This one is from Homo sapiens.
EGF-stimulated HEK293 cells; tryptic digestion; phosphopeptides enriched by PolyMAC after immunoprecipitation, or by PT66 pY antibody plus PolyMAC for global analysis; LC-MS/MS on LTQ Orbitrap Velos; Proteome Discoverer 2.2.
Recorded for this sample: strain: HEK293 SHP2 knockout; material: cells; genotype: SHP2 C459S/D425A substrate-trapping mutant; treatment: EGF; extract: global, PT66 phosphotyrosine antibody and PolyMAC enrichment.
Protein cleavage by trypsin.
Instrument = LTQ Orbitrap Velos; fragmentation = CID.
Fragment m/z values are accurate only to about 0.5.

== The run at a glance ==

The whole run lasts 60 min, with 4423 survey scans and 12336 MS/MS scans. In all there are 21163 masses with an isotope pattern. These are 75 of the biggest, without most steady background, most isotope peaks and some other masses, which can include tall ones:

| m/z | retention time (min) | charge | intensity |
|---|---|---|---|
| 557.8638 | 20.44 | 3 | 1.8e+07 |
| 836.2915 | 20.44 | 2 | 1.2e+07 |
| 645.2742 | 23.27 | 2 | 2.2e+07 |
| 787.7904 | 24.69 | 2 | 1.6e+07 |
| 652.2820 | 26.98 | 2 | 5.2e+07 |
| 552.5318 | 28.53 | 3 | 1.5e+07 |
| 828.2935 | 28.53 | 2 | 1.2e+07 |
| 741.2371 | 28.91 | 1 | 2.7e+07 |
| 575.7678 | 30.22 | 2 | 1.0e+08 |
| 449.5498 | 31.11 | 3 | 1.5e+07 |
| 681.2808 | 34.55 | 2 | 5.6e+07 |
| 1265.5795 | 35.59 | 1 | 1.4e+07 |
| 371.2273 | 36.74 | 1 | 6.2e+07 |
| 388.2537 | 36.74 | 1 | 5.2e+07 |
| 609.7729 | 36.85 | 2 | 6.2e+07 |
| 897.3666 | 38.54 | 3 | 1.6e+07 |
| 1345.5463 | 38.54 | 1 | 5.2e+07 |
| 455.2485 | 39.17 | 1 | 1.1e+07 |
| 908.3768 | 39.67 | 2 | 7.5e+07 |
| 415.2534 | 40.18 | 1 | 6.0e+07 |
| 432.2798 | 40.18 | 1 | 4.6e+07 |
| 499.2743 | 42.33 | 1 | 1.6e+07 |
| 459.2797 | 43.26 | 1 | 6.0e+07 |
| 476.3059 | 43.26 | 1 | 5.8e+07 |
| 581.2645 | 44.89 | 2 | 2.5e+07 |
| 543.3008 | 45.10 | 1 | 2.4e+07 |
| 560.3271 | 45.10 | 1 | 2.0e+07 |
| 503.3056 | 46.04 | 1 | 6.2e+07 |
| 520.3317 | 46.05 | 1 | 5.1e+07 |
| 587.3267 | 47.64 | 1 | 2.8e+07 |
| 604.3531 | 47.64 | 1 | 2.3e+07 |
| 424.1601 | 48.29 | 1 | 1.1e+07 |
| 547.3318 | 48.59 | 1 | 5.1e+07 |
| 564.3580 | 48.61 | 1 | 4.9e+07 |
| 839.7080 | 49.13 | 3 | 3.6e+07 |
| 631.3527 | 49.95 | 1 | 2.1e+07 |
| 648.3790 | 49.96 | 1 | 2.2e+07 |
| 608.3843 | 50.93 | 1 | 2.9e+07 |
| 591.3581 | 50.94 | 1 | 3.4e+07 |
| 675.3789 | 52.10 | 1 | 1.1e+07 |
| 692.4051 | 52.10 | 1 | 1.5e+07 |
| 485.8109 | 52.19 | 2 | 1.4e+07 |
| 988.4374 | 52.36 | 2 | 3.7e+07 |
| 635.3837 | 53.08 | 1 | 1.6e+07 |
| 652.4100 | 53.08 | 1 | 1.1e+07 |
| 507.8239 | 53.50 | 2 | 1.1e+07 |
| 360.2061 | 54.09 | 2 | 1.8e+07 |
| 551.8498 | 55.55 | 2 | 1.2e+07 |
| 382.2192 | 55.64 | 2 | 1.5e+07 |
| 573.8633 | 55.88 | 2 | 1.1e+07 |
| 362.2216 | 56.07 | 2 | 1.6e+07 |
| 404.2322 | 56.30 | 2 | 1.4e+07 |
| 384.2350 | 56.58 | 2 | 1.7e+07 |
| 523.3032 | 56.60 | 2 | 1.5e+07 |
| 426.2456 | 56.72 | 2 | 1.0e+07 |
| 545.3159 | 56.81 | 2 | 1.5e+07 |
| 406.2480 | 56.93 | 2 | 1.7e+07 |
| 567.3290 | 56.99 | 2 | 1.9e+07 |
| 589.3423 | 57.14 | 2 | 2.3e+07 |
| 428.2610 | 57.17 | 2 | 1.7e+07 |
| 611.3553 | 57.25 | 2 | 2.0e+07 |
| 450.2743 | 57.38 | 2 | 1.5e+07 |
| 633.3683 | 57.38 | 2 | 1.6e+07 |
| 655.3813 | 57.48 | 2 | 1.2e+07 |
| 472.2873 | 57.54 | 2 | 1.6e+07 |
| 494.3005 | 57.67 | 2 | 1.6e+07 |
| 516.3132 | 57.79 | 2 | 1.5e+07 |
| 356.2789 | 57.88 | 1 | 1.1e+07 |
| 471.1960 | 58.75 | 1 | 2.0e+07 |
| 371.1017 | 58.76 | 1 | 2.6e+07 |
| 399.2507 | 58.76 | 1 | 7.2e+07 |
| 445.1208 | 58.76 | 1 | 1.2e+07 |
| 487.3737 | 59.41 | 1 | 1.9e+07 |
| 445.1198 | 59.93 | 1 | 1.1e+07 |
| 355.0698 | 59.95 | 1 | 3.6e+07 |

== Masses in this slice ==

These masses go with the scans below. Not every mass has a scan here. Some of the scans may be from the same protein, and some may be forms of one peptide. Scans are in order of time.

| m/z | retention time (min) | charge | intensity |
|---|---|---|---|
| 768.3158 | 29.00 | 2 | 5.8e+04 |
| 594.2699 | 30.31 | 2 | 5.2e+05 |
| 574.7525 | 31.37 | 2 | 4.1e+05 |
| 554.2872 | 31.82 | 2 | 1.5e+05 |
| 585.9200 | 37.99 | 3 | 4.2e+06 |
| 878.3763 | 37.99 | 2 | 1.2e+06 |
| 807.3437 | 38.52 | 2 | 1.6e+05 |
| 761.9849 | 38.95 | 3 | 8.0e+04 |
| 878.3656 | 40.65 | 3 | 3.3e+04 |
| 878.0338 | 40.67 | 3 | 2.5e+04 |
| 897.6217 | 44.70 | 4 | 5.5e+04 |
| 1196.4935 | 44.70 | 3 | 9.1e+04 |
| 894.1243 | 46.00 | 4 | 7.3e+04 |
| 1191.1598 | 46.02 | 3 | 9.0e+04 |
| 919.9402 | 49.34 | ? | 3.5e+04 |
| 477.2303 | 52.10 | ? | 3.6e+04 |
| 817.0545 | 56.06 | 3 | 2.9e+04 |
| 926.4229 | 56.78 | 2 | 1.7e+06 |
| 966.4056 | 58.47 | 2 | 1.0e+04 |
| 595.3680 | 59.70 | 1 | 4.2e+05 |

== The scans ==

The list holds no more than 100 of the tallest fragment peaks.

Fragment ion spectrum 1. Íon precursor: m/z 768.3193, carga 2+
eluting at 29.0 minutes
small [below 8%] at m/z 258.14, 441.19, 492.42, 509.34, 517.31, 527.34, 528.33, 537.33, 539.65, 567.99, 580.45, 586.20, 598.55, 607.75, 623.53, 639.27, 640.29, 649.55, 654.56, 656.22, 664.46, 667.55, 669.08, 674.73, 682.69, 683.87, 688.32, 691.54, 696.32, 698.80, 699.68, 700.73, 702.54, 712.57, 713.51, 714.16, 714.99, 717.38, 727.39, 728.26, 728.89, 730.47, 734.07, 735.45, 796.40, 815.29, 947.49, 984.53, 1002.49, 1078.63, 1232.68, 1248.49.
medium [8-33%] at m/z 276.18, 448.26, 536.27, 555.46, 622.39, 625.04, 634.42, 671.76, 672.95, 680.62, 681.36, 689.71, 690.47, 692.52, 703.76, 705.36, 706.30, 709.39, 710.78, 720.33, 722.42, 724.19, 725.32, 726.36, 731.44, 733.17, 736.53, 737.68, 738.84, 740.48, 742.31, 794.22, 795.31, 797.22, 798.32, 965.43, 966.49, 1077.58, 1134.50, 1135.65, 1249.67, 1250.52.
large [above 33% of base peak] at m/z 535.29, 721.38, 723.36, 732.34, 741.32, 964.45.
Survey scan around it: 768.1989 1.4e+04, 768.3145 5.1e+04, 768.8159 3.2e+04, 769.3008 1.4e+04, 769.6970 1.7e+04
Fragment assignments:
- y2-H2O+, 258.14
- y2+, 276.18
- b5-H2O+, 441.19
- y4+, 448.26
- y5-H2O+, 517.31
- y5+, 535.29
- y5+ isotope, 536.27
- y11++, 625.04
- y6+, 634.42
- y12++, 689.71
- y7+, 721.38
- y7+ isotope, 722.42
- b7+, 815.29
- y8+, 964.45
- y8+ isotope, 965.43
- y9+, 1077.58
- y9+ isotope, 1078.63
- y10+, 1134.50
- y10+ isotope, 1135.65
- y11+, 1248.49
Rank 1: SAENGIY[Phospho]SVSGDEK, near certain
From: Sodium- and chloride-dependent creatine transporter 1 (SLC6A8, P48029)

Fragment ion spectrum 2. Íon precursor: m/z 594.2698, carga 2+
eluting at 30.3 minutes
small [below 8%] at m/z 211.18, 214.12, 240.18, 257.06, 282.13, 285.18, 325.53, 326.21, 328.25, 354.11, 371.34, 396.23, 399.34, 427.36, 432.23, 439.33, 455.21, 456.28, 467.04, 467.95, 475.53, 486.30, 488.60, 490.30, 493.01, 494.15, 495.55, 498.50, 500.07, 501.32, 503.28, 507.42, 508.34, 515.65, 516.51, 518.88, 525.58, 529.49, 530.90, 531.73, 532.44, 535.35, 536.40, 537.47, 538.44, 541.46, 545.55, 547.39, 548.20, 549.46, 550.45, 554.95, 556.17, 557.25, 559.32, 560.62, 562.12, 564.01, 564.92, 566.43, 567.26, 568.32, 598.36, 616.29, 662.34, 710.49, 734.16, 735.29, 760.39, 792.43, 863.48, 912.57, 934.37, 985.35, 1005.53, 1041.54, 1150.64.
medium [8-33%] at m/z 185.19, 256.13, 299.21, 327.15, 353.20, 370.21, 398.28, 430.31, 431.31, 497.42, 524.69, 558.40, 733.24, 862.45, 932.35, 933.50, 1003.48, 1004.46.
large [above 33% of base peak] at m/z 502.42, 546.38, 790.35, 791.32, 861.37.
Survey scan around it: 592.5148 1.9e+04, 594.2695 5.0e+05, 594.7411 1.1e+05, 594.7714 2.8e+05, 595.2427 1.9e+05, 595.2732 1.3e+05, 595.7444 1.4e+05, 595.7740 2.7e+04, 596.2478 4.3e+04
Fragment assignments:
- b2+, 185.19
- b3+, 256.13
- a4+, 299.21
- b4+, 327.15
- b5+, 398.28
- b5+ isotope, 399.34
- y7++, 431.31
- b6+, 455.21
- b6+ isotope, 456.28
- y4+, 490.30
- y9++, 502.42
- y5+, 733.24
- y5+ isotope, 734.16
- y6+, 790.35
- y6+ isotope, 791.32
- y7+, 861.37
- y7+ isotope, 862.45
- y8+, 932.35
- y8+ isotope, 933.50
- y9-H2O+, 985.35
- y9+, 1003.48
- y9+ isotope, 1004.46
- b10+, 1041.54
Rank 1: ALAAAGY[Phospho]DVEK, near certain
From: Histone H1.4 (H1-4, P10412) (or a close relative)

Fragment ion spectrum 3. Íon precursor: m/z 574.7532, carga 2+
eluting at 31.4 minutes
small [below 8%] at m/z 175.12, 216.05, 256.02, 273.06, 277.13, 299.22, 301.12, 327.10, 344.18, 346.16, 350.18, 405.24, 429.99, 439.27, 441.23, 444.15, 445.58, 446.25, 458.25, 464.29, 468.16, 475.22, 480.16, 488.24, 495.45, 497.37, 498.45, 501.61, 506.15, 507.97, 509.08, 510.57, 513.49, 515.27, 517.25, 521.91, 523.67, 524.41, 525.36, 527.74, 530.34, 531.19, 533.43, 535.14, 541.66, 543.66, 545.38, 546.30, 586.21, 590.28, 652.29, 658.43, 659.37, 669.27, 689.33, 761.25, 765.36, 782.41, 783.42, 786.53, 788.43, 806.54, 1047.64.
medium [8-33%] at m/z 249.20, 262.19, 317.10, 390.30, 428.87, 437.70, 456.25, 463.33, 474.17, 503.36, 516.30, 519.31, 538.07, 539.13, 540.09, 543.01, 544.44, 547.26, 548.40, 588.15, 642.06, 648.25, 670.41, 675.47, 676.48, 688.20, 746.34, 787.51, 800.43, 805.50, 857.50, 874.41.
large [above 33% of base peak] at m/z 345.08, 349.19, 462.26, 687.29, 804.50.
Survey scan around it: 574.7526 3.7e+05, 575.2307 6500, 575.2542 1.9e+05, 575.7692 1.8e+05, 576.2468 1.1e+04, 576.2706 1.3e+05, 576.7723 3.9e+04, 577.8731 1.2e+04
Fragment assignments:
- y1+, 175.12
- y2+, 262.19
- a2+, 317.10
- b2-H2O+, 327.10
- b2+, 345.08
- y3+, 349.19
- y3+ isotope, 350.18
- a3+, 446.25
- b3-H2O+, 456.25
- y4+, 462.26
- y4+ isotope, 463.33
- b3+, 474.17
- b3+ isotope, 475.22
- b4+, 588.15
- y6-NH3+, 658.43
- b5-H2O+, 669.27
- y6+, 675.47
- y6+ isotope, 676.48
- b5+, 687.29
- b5+ isotope, 688.20
- b6-H2O+, 782.41
- b6-NH3+, 783.42
- y7-H2O+, 786.53
- b6+, 800.43
- y7+, 804.50
- y7+ isotope, 805.50
Rank 1: TY[Phospho]ENVLSSR, near certain
From: Coiled-coil domain-containing protein 14 (CCDC14, Q49A88)

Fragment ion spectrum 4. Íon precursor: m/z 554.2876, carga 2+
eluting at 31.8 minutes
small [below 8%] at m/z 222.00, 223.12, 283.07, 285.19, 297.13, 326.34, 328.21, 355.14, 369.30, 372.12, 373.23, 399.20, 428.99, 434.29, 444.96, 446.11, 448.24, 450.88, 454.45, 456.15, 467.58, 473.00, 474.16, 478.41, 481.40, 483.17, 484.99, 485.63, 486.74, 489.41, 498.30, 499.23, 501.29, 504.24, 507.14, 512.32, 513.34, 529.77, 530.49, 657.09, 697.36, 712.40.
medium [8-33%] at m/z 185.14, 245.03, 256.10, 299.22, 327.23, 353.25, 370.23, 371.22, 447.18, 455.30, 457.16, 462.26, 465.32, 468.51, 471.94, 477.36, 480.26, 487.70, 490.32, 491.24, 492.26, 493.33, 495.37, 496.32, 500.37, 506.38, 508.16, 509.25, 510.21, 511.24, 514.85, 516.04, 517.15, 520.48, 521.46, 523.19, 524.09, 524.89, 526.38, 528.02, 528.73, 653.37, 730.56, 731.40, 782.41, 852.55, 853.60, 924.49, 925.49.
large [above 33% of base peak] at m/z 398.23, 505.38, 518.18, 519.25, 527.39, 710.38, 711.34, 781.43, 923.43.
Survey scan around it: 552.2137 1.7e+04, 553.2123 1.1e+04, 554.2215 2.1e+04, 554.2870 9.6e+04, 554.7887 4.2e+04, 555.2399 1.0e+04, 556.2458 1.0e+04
Against scan 2, the neutral mass is about 79.96 Da lighter. Shared peaks include scan 2's b2+, b3+, b4+, b5+, b6+ and y4+. Shifted by that mass: scan 2's y5+ to 653.37, y6+ to 710.38, y7+ to 781.43, y8+ to 852.55, y9+ to 923.43.
Fragment assignments:
- b2+, 185.14
- b3+, 256.10
- a4+, 299.22
- b4+, 327.23
- b5+, 398.23
- b5+ isotope, 399.20
- b6+, 455.30
- y9++, 462.26
- y4+, 490.32
- y5+, 653.37
- y6+, 710.38
- y6+ isotope, 711.34
- y7+, 781.43
- y7+ isotope, 782.41
- y8+, 852.55
- y8+ isotope, 853.60
- y9+, 923.43
- y9+ isotope, 924.49
Rank 1: ALAAAGYDVEK, near certain
From: Histone H1.4 (H1-4, P10412) (or a close relative)

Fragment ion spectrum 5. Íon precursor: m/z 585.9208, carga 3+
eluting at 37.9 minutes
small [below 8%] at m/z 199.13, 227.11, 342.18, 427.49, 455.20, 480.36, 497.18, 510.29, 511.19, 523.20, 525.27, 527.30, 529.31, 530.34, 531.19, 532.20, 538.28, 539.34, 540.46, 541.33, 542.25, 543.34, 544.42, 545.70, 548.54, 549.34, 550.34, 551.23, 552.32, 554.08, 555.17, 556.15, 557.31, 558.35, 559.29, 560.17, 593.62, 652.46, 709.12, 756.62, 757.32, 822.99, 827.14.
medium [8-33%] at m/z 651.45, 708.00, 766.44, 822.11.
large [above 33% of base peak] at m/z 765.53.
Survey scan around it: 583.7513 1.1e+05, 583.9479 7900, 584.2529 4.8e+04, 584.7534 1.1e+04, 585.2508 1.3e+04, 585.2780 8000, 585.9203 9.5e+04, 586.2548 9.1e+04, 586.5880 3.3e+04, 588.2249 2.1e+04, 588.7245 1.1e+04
Fragment assignments:
- a2+, 199.13
- b2+, 227.11
- b3+, 342.18
- y11++, 651.45
- y12++, 708.00
- y13++, 765.53
- y14++, 822.11
Rank 1: LLDIDETEY[Phospho]HADGGK, near certain
From: Receptor tyrosine-protein kinase erbB-2 (ERBB2, P04626)

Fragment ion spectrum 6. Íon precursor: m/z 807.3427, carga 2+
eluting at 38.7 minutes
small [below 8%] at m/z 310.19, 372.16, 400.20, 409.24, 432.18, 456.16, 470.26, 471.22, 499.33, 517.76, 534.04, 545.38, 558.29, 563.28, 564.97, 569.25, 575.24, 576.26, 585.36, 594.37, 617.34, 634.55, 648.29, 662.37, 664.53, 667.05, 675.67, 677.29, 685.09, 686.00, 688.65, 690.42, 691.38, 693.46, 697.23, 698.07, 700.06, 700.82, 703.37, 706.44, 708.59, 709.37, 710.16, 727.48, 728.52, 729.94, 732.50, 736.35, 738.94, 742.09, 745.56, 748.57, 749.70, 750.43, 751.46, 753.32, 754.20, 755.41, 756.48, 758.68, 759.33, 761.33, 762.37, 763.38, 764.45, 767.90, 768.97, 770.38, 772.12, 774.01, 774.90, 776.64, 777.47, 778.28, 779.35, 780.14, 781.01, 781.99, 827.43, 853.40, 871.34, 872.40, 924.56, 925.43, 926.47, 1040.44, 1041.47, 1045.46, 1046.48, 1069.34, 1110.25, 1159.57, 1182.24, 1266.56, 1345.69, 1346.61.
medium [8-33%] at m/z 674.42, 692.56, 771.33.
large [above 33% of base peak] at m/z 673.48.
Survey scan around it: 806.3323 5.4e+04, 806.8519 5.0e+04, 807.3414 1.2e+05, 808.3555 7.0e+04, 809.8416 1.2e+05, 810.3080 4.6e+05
Fragment assignments:
- b3-H2O+, 310.19
- y3+, 432.18
- y10++, 692.56
- y7+, 1045.46
- y7+ isotope, 1046.48
Rank 1: DDPQLY[Phospho]QEIQER, very likely
From: Rho guanine nucleotide exchange factor 16 (ARHGEF16, Q5VV41)

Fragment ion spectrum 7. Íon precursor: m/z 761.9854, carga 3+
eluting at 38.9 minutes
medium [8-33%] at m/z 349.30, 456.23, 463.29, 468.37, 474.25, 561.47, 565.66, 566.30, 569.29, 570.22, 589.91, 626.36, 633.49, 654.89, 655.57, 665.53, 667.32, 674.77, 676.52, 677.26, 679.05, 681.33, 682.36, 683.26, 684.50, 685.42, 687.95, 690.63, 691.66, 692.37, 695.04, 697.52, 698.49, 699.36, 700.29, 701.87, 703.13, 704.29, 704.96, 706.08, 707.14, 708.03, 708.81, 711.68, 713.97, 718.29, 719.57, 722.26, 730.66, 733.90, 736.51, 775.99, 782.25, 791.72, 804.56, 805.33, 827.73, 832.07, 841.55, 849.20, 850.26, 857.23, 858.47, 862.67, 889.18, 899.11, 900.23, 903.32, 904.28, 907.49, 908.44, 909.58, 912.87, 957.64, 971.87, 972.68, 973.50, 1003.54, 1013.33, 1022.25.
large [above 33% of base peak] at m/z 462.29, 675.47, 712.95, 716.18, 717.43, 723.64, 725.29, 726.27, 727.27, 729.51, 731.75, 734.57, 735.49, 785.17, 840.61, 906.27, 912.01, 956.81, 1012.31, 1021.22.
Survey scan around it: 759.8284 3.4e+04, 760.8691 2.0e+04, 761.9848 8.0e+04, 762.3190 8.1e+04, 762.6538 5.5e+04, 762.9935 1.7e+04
Against scan 3, this peptide measures about 1135.44 Da heavier. Shared peaks include scan 3's y3+, y4+, y6+ and y7+.
Fragment assignments:
- y3+, 349.30
- y4+, 462.29
- y4+ isotope, 463.29
- b4+, 474.25
- y5+, 561.47
- y6+, 675.47
- y6+ isotope, 676.52
- y10++, 679.05
- b6+, 716.18
- p-H3PO4+++, 729.51
- y12++, 785.17
- y7+, 804.56
- b12++, 805.33
- y14++, 906.27
- b14++, 912.01
- y15++, 956.81
- b16++, 1012.31
- y16++, 1021.22
Rank 1: NEETIEPDKT[Phospho]Y[Phospho]ENVLSSR, near certain
From: Coiled-coil domain-containing protein 14 (CCDC14, Q49A88)

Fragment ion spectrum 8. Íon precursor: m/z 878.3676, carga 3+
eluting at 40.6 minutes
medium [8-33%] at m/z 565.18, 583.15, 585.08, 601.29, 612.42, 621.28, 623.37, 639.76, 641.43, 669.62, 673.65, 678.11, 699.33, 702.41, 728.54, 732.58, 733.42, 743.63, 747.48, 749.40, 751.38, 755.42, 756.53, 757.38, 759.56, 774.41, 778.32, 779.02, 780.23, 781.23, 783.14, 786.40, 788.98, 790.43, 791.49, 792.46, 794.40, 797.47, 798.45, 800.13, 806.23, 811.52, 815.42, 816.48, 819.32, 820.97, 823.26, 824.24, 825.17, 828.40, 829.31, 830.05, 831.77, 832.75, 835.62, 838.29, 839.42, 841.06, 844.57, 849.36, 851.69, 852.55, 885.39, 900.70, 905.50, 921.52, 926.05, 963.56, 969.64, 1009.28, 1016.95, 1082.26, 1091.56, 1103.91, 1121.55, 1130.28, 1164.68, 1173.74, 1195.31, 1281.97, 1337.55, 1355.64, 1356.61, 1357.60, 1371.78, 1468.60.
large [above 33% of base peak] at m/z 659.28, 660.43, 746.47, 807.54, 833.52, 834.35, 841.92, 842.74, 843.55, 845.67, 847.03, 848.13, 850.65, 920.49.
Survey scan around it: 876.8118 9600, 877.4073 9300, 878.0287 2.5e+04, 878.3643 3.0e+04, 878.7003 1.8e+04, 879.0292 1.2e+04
Fragment assignments:
- b6+, 601.29
- y6+, 659.28
- y6+ isotope, 660.43
- b14-H3PO4++, 743.63
- y7+, 746.47
- b14++, 792.46
- y8+, 833.52
- p-H3PO4+++, 845.67
- b15-H2O++, 848.13
- b16++, 900.70
- y9+, 920.49
- y9+ isotope, 921.52
- y11+, 1164.68
- b12+, 1355.64
- b13+, 1468.60
Rank 1: GLNTSQES[Phospho]DDDILDESSSPEGTQK selected as M+1, toss-up; or GLNTS[Phospho]QESDDDILDESSSPEGTQK selected as M+1, long shot; or GLNT[Phospho]SQESDDDILDESSSPEGTQK selected as M+1, long shot
From: Rho guanine nucleotide exchange factor 16 (ARHGEF16, Q5VV41)

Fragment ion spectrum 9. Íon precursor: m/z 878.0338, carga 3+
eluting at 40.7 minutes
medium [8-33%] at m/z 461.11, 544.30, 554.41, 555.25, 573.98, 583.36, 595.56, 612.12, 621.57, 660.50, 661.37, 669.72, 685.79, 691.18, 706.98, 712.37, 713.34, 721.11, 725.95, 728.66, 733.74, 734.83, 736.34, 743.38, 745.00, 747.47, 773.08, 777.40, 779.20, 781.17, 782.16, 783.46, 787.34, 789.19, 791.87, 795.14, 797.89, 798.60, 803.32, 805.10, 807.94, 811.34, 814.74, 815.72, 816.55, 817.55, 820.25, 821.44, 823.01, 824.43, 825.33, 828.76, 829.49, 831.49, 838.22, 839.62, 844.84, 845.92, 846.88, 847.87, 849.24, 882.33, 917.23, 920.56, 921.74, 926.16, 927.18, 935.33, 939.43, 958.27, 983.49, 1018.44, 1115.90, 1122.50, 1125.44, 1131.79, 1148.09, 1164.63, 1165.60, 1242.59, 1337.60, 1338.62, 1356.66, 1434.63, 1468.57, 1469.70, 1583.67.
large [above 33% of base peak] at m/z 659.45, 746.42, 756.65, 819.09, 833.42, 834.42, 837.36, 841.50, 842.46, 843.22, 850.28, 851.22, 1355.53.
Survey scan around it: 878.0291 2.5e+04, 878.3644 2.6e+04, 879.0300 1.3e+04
Fragment assignments:
- y5-H2O+, 544.30
- b6-H2O+, 583.36
- y6+, 659.45
- y6+ isotope, 660.50
- b7-H2O+, 712.37
- b7-NH3+, 713.34
- b13-H2O++, 725.95
- b13++, 734.83
- b14-H3PO4++, 743.38
- y7+, 746.42
- y7+ isotope, 747.47
- b15-H3PO4++, 807.94
- y8+, 833.42
- y8+ isotope, 834.42
- y9+, 920.56
- y9+ isotope, 921.74
- y11+, 1164.63
- b12+, 1355.53
- b12+ isotope, 1356.66
- b13+, 1468.57
- b13+ isotope, 1469.70
- b14+, 1583.67
Rank 1: GLNTSQES[Phospho]DDDILDESSSPEGTQK, toss-up; or GLNTS[Phospho]QESDDDILDESSSPEGTQK, long shot; or GLNT[Phospho]SQESDDDILDESSSPEGTQK, long shot
From: Rho guanine nucleotide exchange factor 16 (ARHGEF16, Q5VV41)

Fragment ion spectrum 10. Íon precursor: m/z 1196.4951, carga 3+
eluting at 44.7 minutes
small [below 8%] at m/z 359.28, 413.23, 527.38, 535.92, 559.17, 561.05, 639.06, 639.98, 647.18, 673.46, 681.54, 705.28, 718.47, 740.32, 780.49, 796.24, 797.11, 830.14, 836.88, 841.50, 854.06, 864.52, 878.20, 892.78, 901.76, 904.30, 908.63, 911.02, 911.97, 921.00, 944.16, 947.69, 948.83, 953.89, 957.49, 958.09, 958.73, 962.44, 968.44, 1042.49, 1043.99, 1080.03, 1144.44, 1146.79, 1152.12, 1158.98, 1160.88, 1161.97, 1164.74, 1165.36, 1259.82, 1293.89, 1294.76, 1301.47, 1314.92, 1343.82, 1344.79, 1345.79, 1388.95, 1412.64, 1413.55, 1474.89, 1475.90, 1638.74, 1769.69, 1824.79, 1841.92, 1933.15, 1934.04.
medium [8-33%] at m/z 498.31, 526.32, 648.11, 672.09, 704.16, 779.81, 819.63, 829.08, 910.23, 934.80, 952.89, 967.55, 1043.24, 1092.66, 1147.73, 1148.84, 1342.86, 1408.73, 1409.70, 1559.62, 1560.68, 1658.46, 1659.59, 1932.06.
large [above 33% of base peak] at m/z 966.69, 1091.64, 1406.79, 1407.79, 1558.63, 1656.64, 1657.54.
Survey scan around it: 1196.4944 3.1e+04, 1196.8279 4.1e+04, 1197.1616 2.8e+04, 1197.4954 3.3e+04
Fragment assignments:
- y3+, 359.28
- b13++, 704.16
- y6+, 718.47
- y14-H3PO4++, 779.81
- b8+, 819.63
- y14++, 829.08
- b17++, 910.23
- y16++, 921.00
- b9+, 947.69
- y8+, 962.44
- b18++, 966.69
- y19-H3PO4++, 1042.49
- y18++, 1043.24
- y19++, 1091.64
- y31+++, 1147.73
- b12+, 1293.89
- y11+, 1301.47
- b13+, 1406.79
- b13+ isotope, 1407.79
- y12-NH3+, 1413.55
- y14-H3PO4+, 1558.63
- y14+, 1656.64
- y14+ isotope, 1657.54
- y15+, 1769.69
- b18+, 1932.06
- b18+ isotope, 1933.15
Rank 1: M[Oxidation]LPHAPGVQM[Oxidation]QAIPEDAIPEES[Phospho]GDEDEDDPDK, very likely
From: Histone deacetylase 1 (HDAC1, Q13547)

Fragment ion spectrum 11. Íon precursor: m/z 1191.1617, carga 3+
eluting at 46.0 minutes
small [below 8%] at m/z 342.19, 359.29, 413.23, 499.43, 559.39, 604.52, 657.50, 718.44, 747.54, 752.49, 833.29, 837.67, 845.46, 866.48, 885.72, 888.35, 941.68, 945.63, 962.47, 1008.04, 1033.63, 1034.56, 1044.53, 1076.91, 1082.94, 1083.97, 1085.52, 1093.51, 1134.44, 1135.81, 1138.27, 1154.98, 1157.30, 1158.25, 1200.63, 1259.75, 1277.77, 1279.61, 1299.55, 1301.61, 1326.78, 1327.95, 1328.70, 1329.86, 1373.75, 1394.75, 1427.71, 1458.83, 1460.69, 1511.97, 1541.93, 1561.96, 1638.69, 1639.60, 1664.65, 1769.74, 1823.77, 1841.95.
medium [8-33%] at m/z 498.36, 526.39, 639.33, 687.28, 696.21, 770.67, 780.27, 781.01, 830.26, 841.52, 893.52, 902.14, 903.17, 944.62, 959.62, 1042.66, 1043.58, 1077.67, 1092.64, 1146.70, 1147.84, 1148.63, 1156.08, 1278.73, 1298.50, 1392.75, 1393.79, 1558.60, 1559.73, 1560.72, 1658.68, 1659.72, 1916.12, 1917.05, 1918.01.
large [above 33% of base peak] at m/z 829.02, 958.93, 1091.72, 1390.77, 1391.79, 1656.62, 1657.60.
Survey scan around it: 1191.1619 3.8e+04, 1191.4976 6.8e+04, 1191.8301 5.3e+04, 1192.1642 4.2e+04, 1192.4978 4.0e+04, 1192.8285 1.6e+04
Relative to scan 10, the neutral mass is about 16.00 Da lighter. Recurring here: that scan's y3+, y6+, y8+, y11+, y14+, y14++, y15+ and y19++. Moved by the same mass, divided by the ion's charge: scan 10's b12+ to 1277.77, b13+ to 1390.77, b13++ to 696.21, b17++ to 902.14, b18+ to 1916.12.
Fragment assignments:
- y3-NH3+, 342.19
- y3+, 359.29
- b12++, 639.33
- b13++, 696.21
- y6+, 718.44
- y13++ or y14-H3PO4++, 780.27
- y14++, 829.02
- y7+, 833.29
- b16++, 866.48
- b17++, 902.14
- b18++, 958.93
- y8+, 962.47
- y19-H3PO4++, 1042.66
- y9+, 1077.67
- y19++, 1091.72
- y20++, 1147.84
- b12-H2O+, 1259.75
- b12+, 1277.77
- y11+, 1301.61
- b13-NH3+, 1373.75
- b13+, 1390.77
- b13+ isotope, 1391.79
- b26++, 1427.71
- y14-H3PO4+ or b29-H3PO4++, 1558.60
- y14-H2O+, 1638.69
- y14+, 1656.62
- y14+ isotope, 1657.60
- b31-H3PO4++, 1664.65
- y15+, 1769.74
- y16-NH3+, 1823.77
- b18+, 1916.12
- b18+ isotope, 1917.05
Rank 1: M[Oxidation]LPHAPGVQMQAIPEDAIPEES[Phospho]GDEDEDDPDK, toss-up; or MLPHAPGVQM[Oxidation]QAIPEDAIPEES[Phospho]GDEDEDDPDK, toss-up
From: Histone deacetylase 1 (HDAC1, Q13547)

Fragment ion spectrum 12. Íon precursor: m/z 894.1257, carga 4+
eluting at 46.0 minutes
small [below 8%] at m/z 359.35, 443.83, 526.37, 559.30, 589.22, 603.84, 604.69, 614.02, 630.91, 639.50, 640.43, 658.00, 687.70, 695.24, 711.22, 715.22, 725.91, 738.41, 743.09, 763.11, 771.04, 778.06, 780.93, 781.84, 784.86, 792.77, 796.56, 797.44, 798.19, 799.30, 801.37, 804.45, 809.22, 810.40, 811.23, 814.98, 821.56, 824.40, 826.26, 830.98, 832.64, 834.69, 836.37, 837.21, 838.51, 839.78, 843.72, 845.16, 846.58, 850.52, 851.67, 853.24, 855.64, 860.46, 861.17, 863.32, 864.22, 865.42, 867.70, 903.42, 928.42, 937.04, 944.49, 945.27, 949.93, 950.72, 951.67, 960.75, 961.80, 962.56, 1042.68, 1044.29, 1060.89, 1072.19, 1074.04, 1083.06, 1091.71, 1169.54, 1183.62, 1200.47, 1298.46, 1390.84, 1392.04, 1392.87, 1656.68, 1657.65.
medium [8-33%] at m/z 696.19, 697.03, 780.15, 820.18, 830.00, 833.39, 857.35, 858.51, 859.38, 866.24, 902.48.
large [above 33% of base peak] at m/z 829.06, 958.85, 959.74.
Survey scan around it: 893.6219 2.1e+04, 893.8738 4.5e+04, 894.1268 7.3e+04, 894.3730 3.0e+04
Fragment assignments:
- y5+, 589.22
- b13++, 696.19
- y13++ or y14-H3PO4++, 780.15
- b8-H2O+, 801.37
- y14++, 829.06
- y7+, 833.39
- b16-H2O++, 857.35
- b16++, 866.24
- b18++, 958.85
- y21++, 1183.62
- b13+, 1390.84
Rank 1: M[Oxidation]LPHAPGVQMQAIPEDAIPEES[Phospho]GDEDEDDPDK selected as M+2, likely; or MLPHAPGVQM[Oxidation]QAIPEDAIPEES[Phospho]GDEDEDDPDK selected as M+2, long shot
From: Histone deacetylase 1 (HDAC1, Q13547)

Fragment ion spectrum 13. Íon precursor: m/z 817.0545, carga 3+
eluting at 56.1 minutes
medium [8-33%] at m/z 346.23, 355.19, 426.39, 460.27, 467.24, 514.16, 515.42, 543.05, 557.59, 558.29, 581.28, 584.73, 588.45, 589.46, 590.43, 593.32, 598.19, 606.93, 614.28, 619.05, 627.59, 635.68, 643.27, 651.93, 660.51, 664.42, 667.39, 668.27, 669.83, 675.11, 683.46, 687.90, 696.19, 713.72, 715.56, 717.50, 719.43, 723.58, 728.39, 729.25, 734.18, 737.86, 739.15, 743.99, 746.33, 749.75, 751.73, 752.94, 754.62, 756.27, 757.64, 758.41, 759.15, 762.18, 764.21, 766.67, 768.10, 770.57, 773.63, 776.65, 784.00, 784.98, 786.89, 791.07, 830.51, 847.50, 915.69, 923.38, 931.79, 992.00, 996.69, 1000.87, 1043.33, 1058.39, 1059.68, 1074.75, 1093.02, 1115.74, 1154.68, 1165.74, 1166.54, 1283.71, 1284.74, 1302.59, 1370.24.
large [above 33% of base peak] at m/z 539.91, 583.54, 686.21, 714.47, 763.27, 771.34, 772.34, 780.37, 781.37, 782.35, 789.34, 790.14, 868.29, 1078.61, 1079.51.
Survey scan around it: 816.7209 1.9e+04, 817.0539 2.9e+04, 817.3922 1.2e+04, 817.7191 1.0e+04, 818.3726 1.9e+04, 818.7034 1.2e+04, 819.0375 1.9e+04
Fragment assignments:
- b3+, 346.23
- y8++, 539.91
- b10++, 558.29
- y9++, 583.54
- b11++, 606.93
- y10++, 619.05
- y11++, 667.39
- b6-H2O+, 683.46
- b13++, 686.21
- y12++, 696.19
- b7+, 830.51
- y6+, 868.29
- y8+, 1078.61
- y8+ isotope, 1079.51
- b12+, 1283.71
Rank 1: FVVIQNEDLGPASPLDSTFY[Phospho]R selected as M+1, likely; or FVVIQNEDLGPASPLDS[Phospho]TFYR selected as M+1, long shot
From: Receptor tyrosine-protein kinase erbB-2 (ERBB2, P04626), if the peptide is right

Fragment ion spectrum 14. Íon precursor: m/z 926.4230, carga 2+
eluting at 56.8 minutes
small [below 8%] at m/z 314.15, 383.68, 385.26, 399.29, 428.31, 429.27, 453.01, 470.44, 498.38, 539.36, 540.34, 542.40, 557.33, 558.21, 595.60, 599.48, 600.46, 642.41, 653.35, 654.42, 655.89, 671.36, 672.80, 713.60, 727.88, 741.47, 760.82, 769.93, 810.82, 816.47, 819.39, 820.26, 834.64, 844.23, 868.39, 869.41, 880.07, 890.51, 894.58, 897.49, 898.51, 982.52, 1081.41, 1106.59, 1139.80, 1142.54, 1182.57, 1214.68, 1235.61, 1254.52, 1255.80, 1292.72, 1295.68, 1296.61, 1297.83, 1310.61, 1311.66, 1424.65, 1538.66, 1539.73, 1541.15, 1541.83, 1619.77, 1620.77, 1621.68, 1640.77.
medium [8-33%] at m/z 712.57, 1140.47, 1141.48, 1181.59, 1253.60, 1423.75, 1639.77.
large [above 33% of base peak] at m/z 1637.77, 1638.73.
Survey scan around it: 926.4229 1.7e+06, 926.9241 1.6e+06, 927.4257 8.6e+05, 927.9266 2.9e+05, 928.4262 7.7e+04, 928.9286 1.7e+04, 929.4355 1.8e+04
Fragment assignments:
- y4+, 429.27
- b6-H2O+, 539.36
- b6-H2O+ isotope, 540.34
- y5+, 542.40
- b6+, 557.33
- b6+ isotope, 558.21
- y6+, 599.48
- y6+ isotope, 600.46
- b7-H2O+, 653.35
- b7+, 671.36
- y7+, 712.57
- y7+ isotope, 713.60
- b9+, 897.49
- b9+ isotope, 898.51
- b10+, 1140.47
- b10+ isotope, 1141.48
- y10+, 1181.59
- y10+ isotope, 1182.57
- b11+, 1253.60
- b11+ isotope, 1254.52
- y11+, 1295.68
- y11+ isotope, 1296.61
- b12+, 1310.61
- b12+ isotope, 1311.66
- b13+, 1423.75
- b14+, 1538.66
- b14+ isotope, 1539.73
- b15-H2O+, 1619.77
- b15+, 1637.77
- b15+ isotope, 1638.73
Rank 1: GTPTAENPEY[Phospho]LGLDVPV, near certain
From: Receptor tyrosine-protein kinase erbB-2 (ERBB2, P04626)

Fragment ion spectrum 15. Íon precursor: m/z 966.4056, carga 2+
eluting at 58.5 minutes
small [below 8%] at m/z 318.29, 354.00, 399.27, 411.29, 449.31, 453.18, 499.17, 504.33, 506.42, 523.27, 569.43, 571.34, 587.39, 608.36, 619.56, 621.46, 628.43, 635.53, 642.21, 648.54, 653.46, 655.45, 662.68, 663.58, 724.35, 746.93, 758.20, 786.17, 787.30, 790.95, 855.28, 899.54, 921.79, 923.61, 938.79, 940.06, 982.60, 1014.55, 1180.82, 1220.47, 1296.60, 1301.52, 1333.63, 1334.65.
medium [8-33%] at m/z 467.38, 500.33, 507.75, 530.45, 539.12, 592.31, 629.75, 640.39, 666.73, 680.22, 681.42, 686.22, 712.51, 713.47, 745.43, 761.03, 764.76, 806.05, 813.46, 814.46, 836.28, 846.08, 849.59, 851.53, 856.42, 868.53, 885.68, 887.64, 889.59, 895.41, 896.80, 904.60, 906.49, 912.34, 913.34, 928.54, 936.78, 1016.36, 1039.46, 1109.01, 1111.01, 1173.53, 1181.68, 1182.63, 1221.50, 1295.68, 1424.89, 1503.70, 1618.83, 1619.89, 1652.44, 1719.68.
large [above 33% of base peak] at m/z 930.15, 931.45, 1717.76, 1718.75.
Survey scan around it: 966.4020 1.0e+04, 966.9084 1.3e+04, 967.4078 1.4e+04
Compared with scan 14, the neutral mass is about 79.97 Da heavier. Recurring here: scan 14's y7+, y10+ and y11+. Moved by the same mass: that scan's b10+ to 1220.47, b11+ to 1333.63, b13+ to 1503.70, b14+ to 1618.83, b15+ to 1717.76.
Fragment assignments:
- b3-H2O+, 318.29
- y4-H2O+, 411.29
- b7-H3PO4+, 653.46
- y7+, 712.51
- y10+, 1181.68
- y10+ isotope, 1182.63
- b10+, 1220.47
- y11+, 1295.68
- y11+ isotope, 1296.60
- b11+, 1333.63
- b11+ isotope, 1334.65
- y12+, 1424.89
- b13+, 1503.70
- b14+, 1618.83
- b15+, 1717.76
- b15+ isotope, 1718.75
Rank 1: GT[Phospho]PTAENPEY[Phospho]LGLDVPV, likely; or GTPT[Phospho]AENPEY[Phospho]LGLDVPV, long shot
From: Receptor tyrosine-protein kinase erbB-2 (ERBB2, P04626)

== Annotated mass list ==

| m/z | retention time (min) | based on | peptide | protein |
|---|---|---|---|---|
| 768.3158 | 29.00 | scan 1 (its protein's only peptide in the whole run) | SAENGIY[Phospho]SVSGDEK | SLC6A8 (rests on one peptide) |
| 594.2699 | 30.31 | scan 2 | ALAAAGY[Phospho]DVEK | H1-4 (or a close relative) |
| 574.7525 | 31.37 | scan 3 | TY[Phospho]ENVLSSR | CCDC14 |
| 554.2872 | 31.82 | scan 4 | ALAAAGYDVEK | H1-4 (or a close relative) |
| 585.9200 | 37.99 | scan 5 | LLDIDETEY[Phospho]HADGGK | ERBB2 |
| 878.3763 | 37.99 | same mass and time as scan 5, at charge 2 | LLDIDETEY[Phospho]HADGGK | ERBB2 |
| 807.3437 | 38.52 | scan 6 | DDPQLY[Phospho]QEIQER | ARHGEF16 |
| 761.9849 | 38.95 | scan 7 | NEETIEPDKT[Phospho]Y[Phospho]ENVLSSR | CCDC14 |
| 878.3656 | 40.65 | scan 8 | GLNTSQES[Phospho]DDDILDESSSPEGTQK selected as M+1 (site uncertain) | ARHGEF16 |
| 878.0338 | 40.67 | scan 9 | GLNTSQES[Phospho]DDDILDESSSPEGTQK (site uncertain) | ARHGEF16 |
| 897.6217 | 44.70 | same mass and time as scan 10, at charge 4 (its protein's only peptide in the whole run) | M[Oxidation]LPHAPGVQM[Oxidation]QAIPEDAIPEES[Phospho]GDEDEDDPDK | HDAC1 (rests on one peptide) |
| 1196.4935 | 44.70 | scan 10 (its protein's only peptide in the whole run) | M[Oxidation]LPHAPGVQM[Oxidation]QAIPEDAIPEES[Phospho]GDEDEDDPDK | HDAC1 (rests on one peptide) |
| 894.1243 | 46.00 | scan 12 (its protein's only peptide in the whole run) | M[Oxidation]LPHAPGVQMQAIPEDAIPEES[Phospho]GDEDEDDPDK selected as M+2 (site uncertain) | HDAC1 (rests on one peptide) |
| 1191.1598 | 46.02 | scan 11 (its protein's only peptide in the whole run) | M[Oxidation]LPHAPGVQMQAIPEDAIPEES[Phospho]GDEDEDDPDK (site uncertain) | HDAC1 (rests on one peptide) |
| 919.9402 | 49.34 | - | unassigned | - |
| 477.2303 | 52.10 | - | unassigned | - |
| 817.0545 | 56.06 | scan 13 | FVVIQNEDLGPASPLDSTFY[Phospho]R selected as M+1 (uncertain) | ERBB2, if the peptide is right |
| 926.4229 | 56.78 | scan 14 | GTPTAENPEY[Phospho]LGLDVPV | ERBB2 |
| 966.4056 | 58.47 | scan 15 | GT[Phospho]PTAENPEY[Phospho]LGLDVPV (site uncertain) | ERBB2 |
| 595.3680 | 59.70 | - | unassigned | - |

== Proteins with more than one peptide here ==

- Scans 3 and 7: 2 peptides of Coiled-coil domain-containing protein 14 (CCDC14, Q49A88). These scans cover residues 714-731 of its 953 residues.
- Scans 5, 14 and 15: 2 peptides of Receptor tyrosine-protein kinase erbB-2 (ERBB2, P04626). These scans cover residues 869-883 and 1239-1255 of its 1255 residues. Scan 13 may belong here too.
- Scans 6, 8 and 9: 2 peptides of Rho guanine nucleotide exchange factor 16 (ARHGEF16, Q5VV41). These scans cover residues 211-246 of its 709 residues.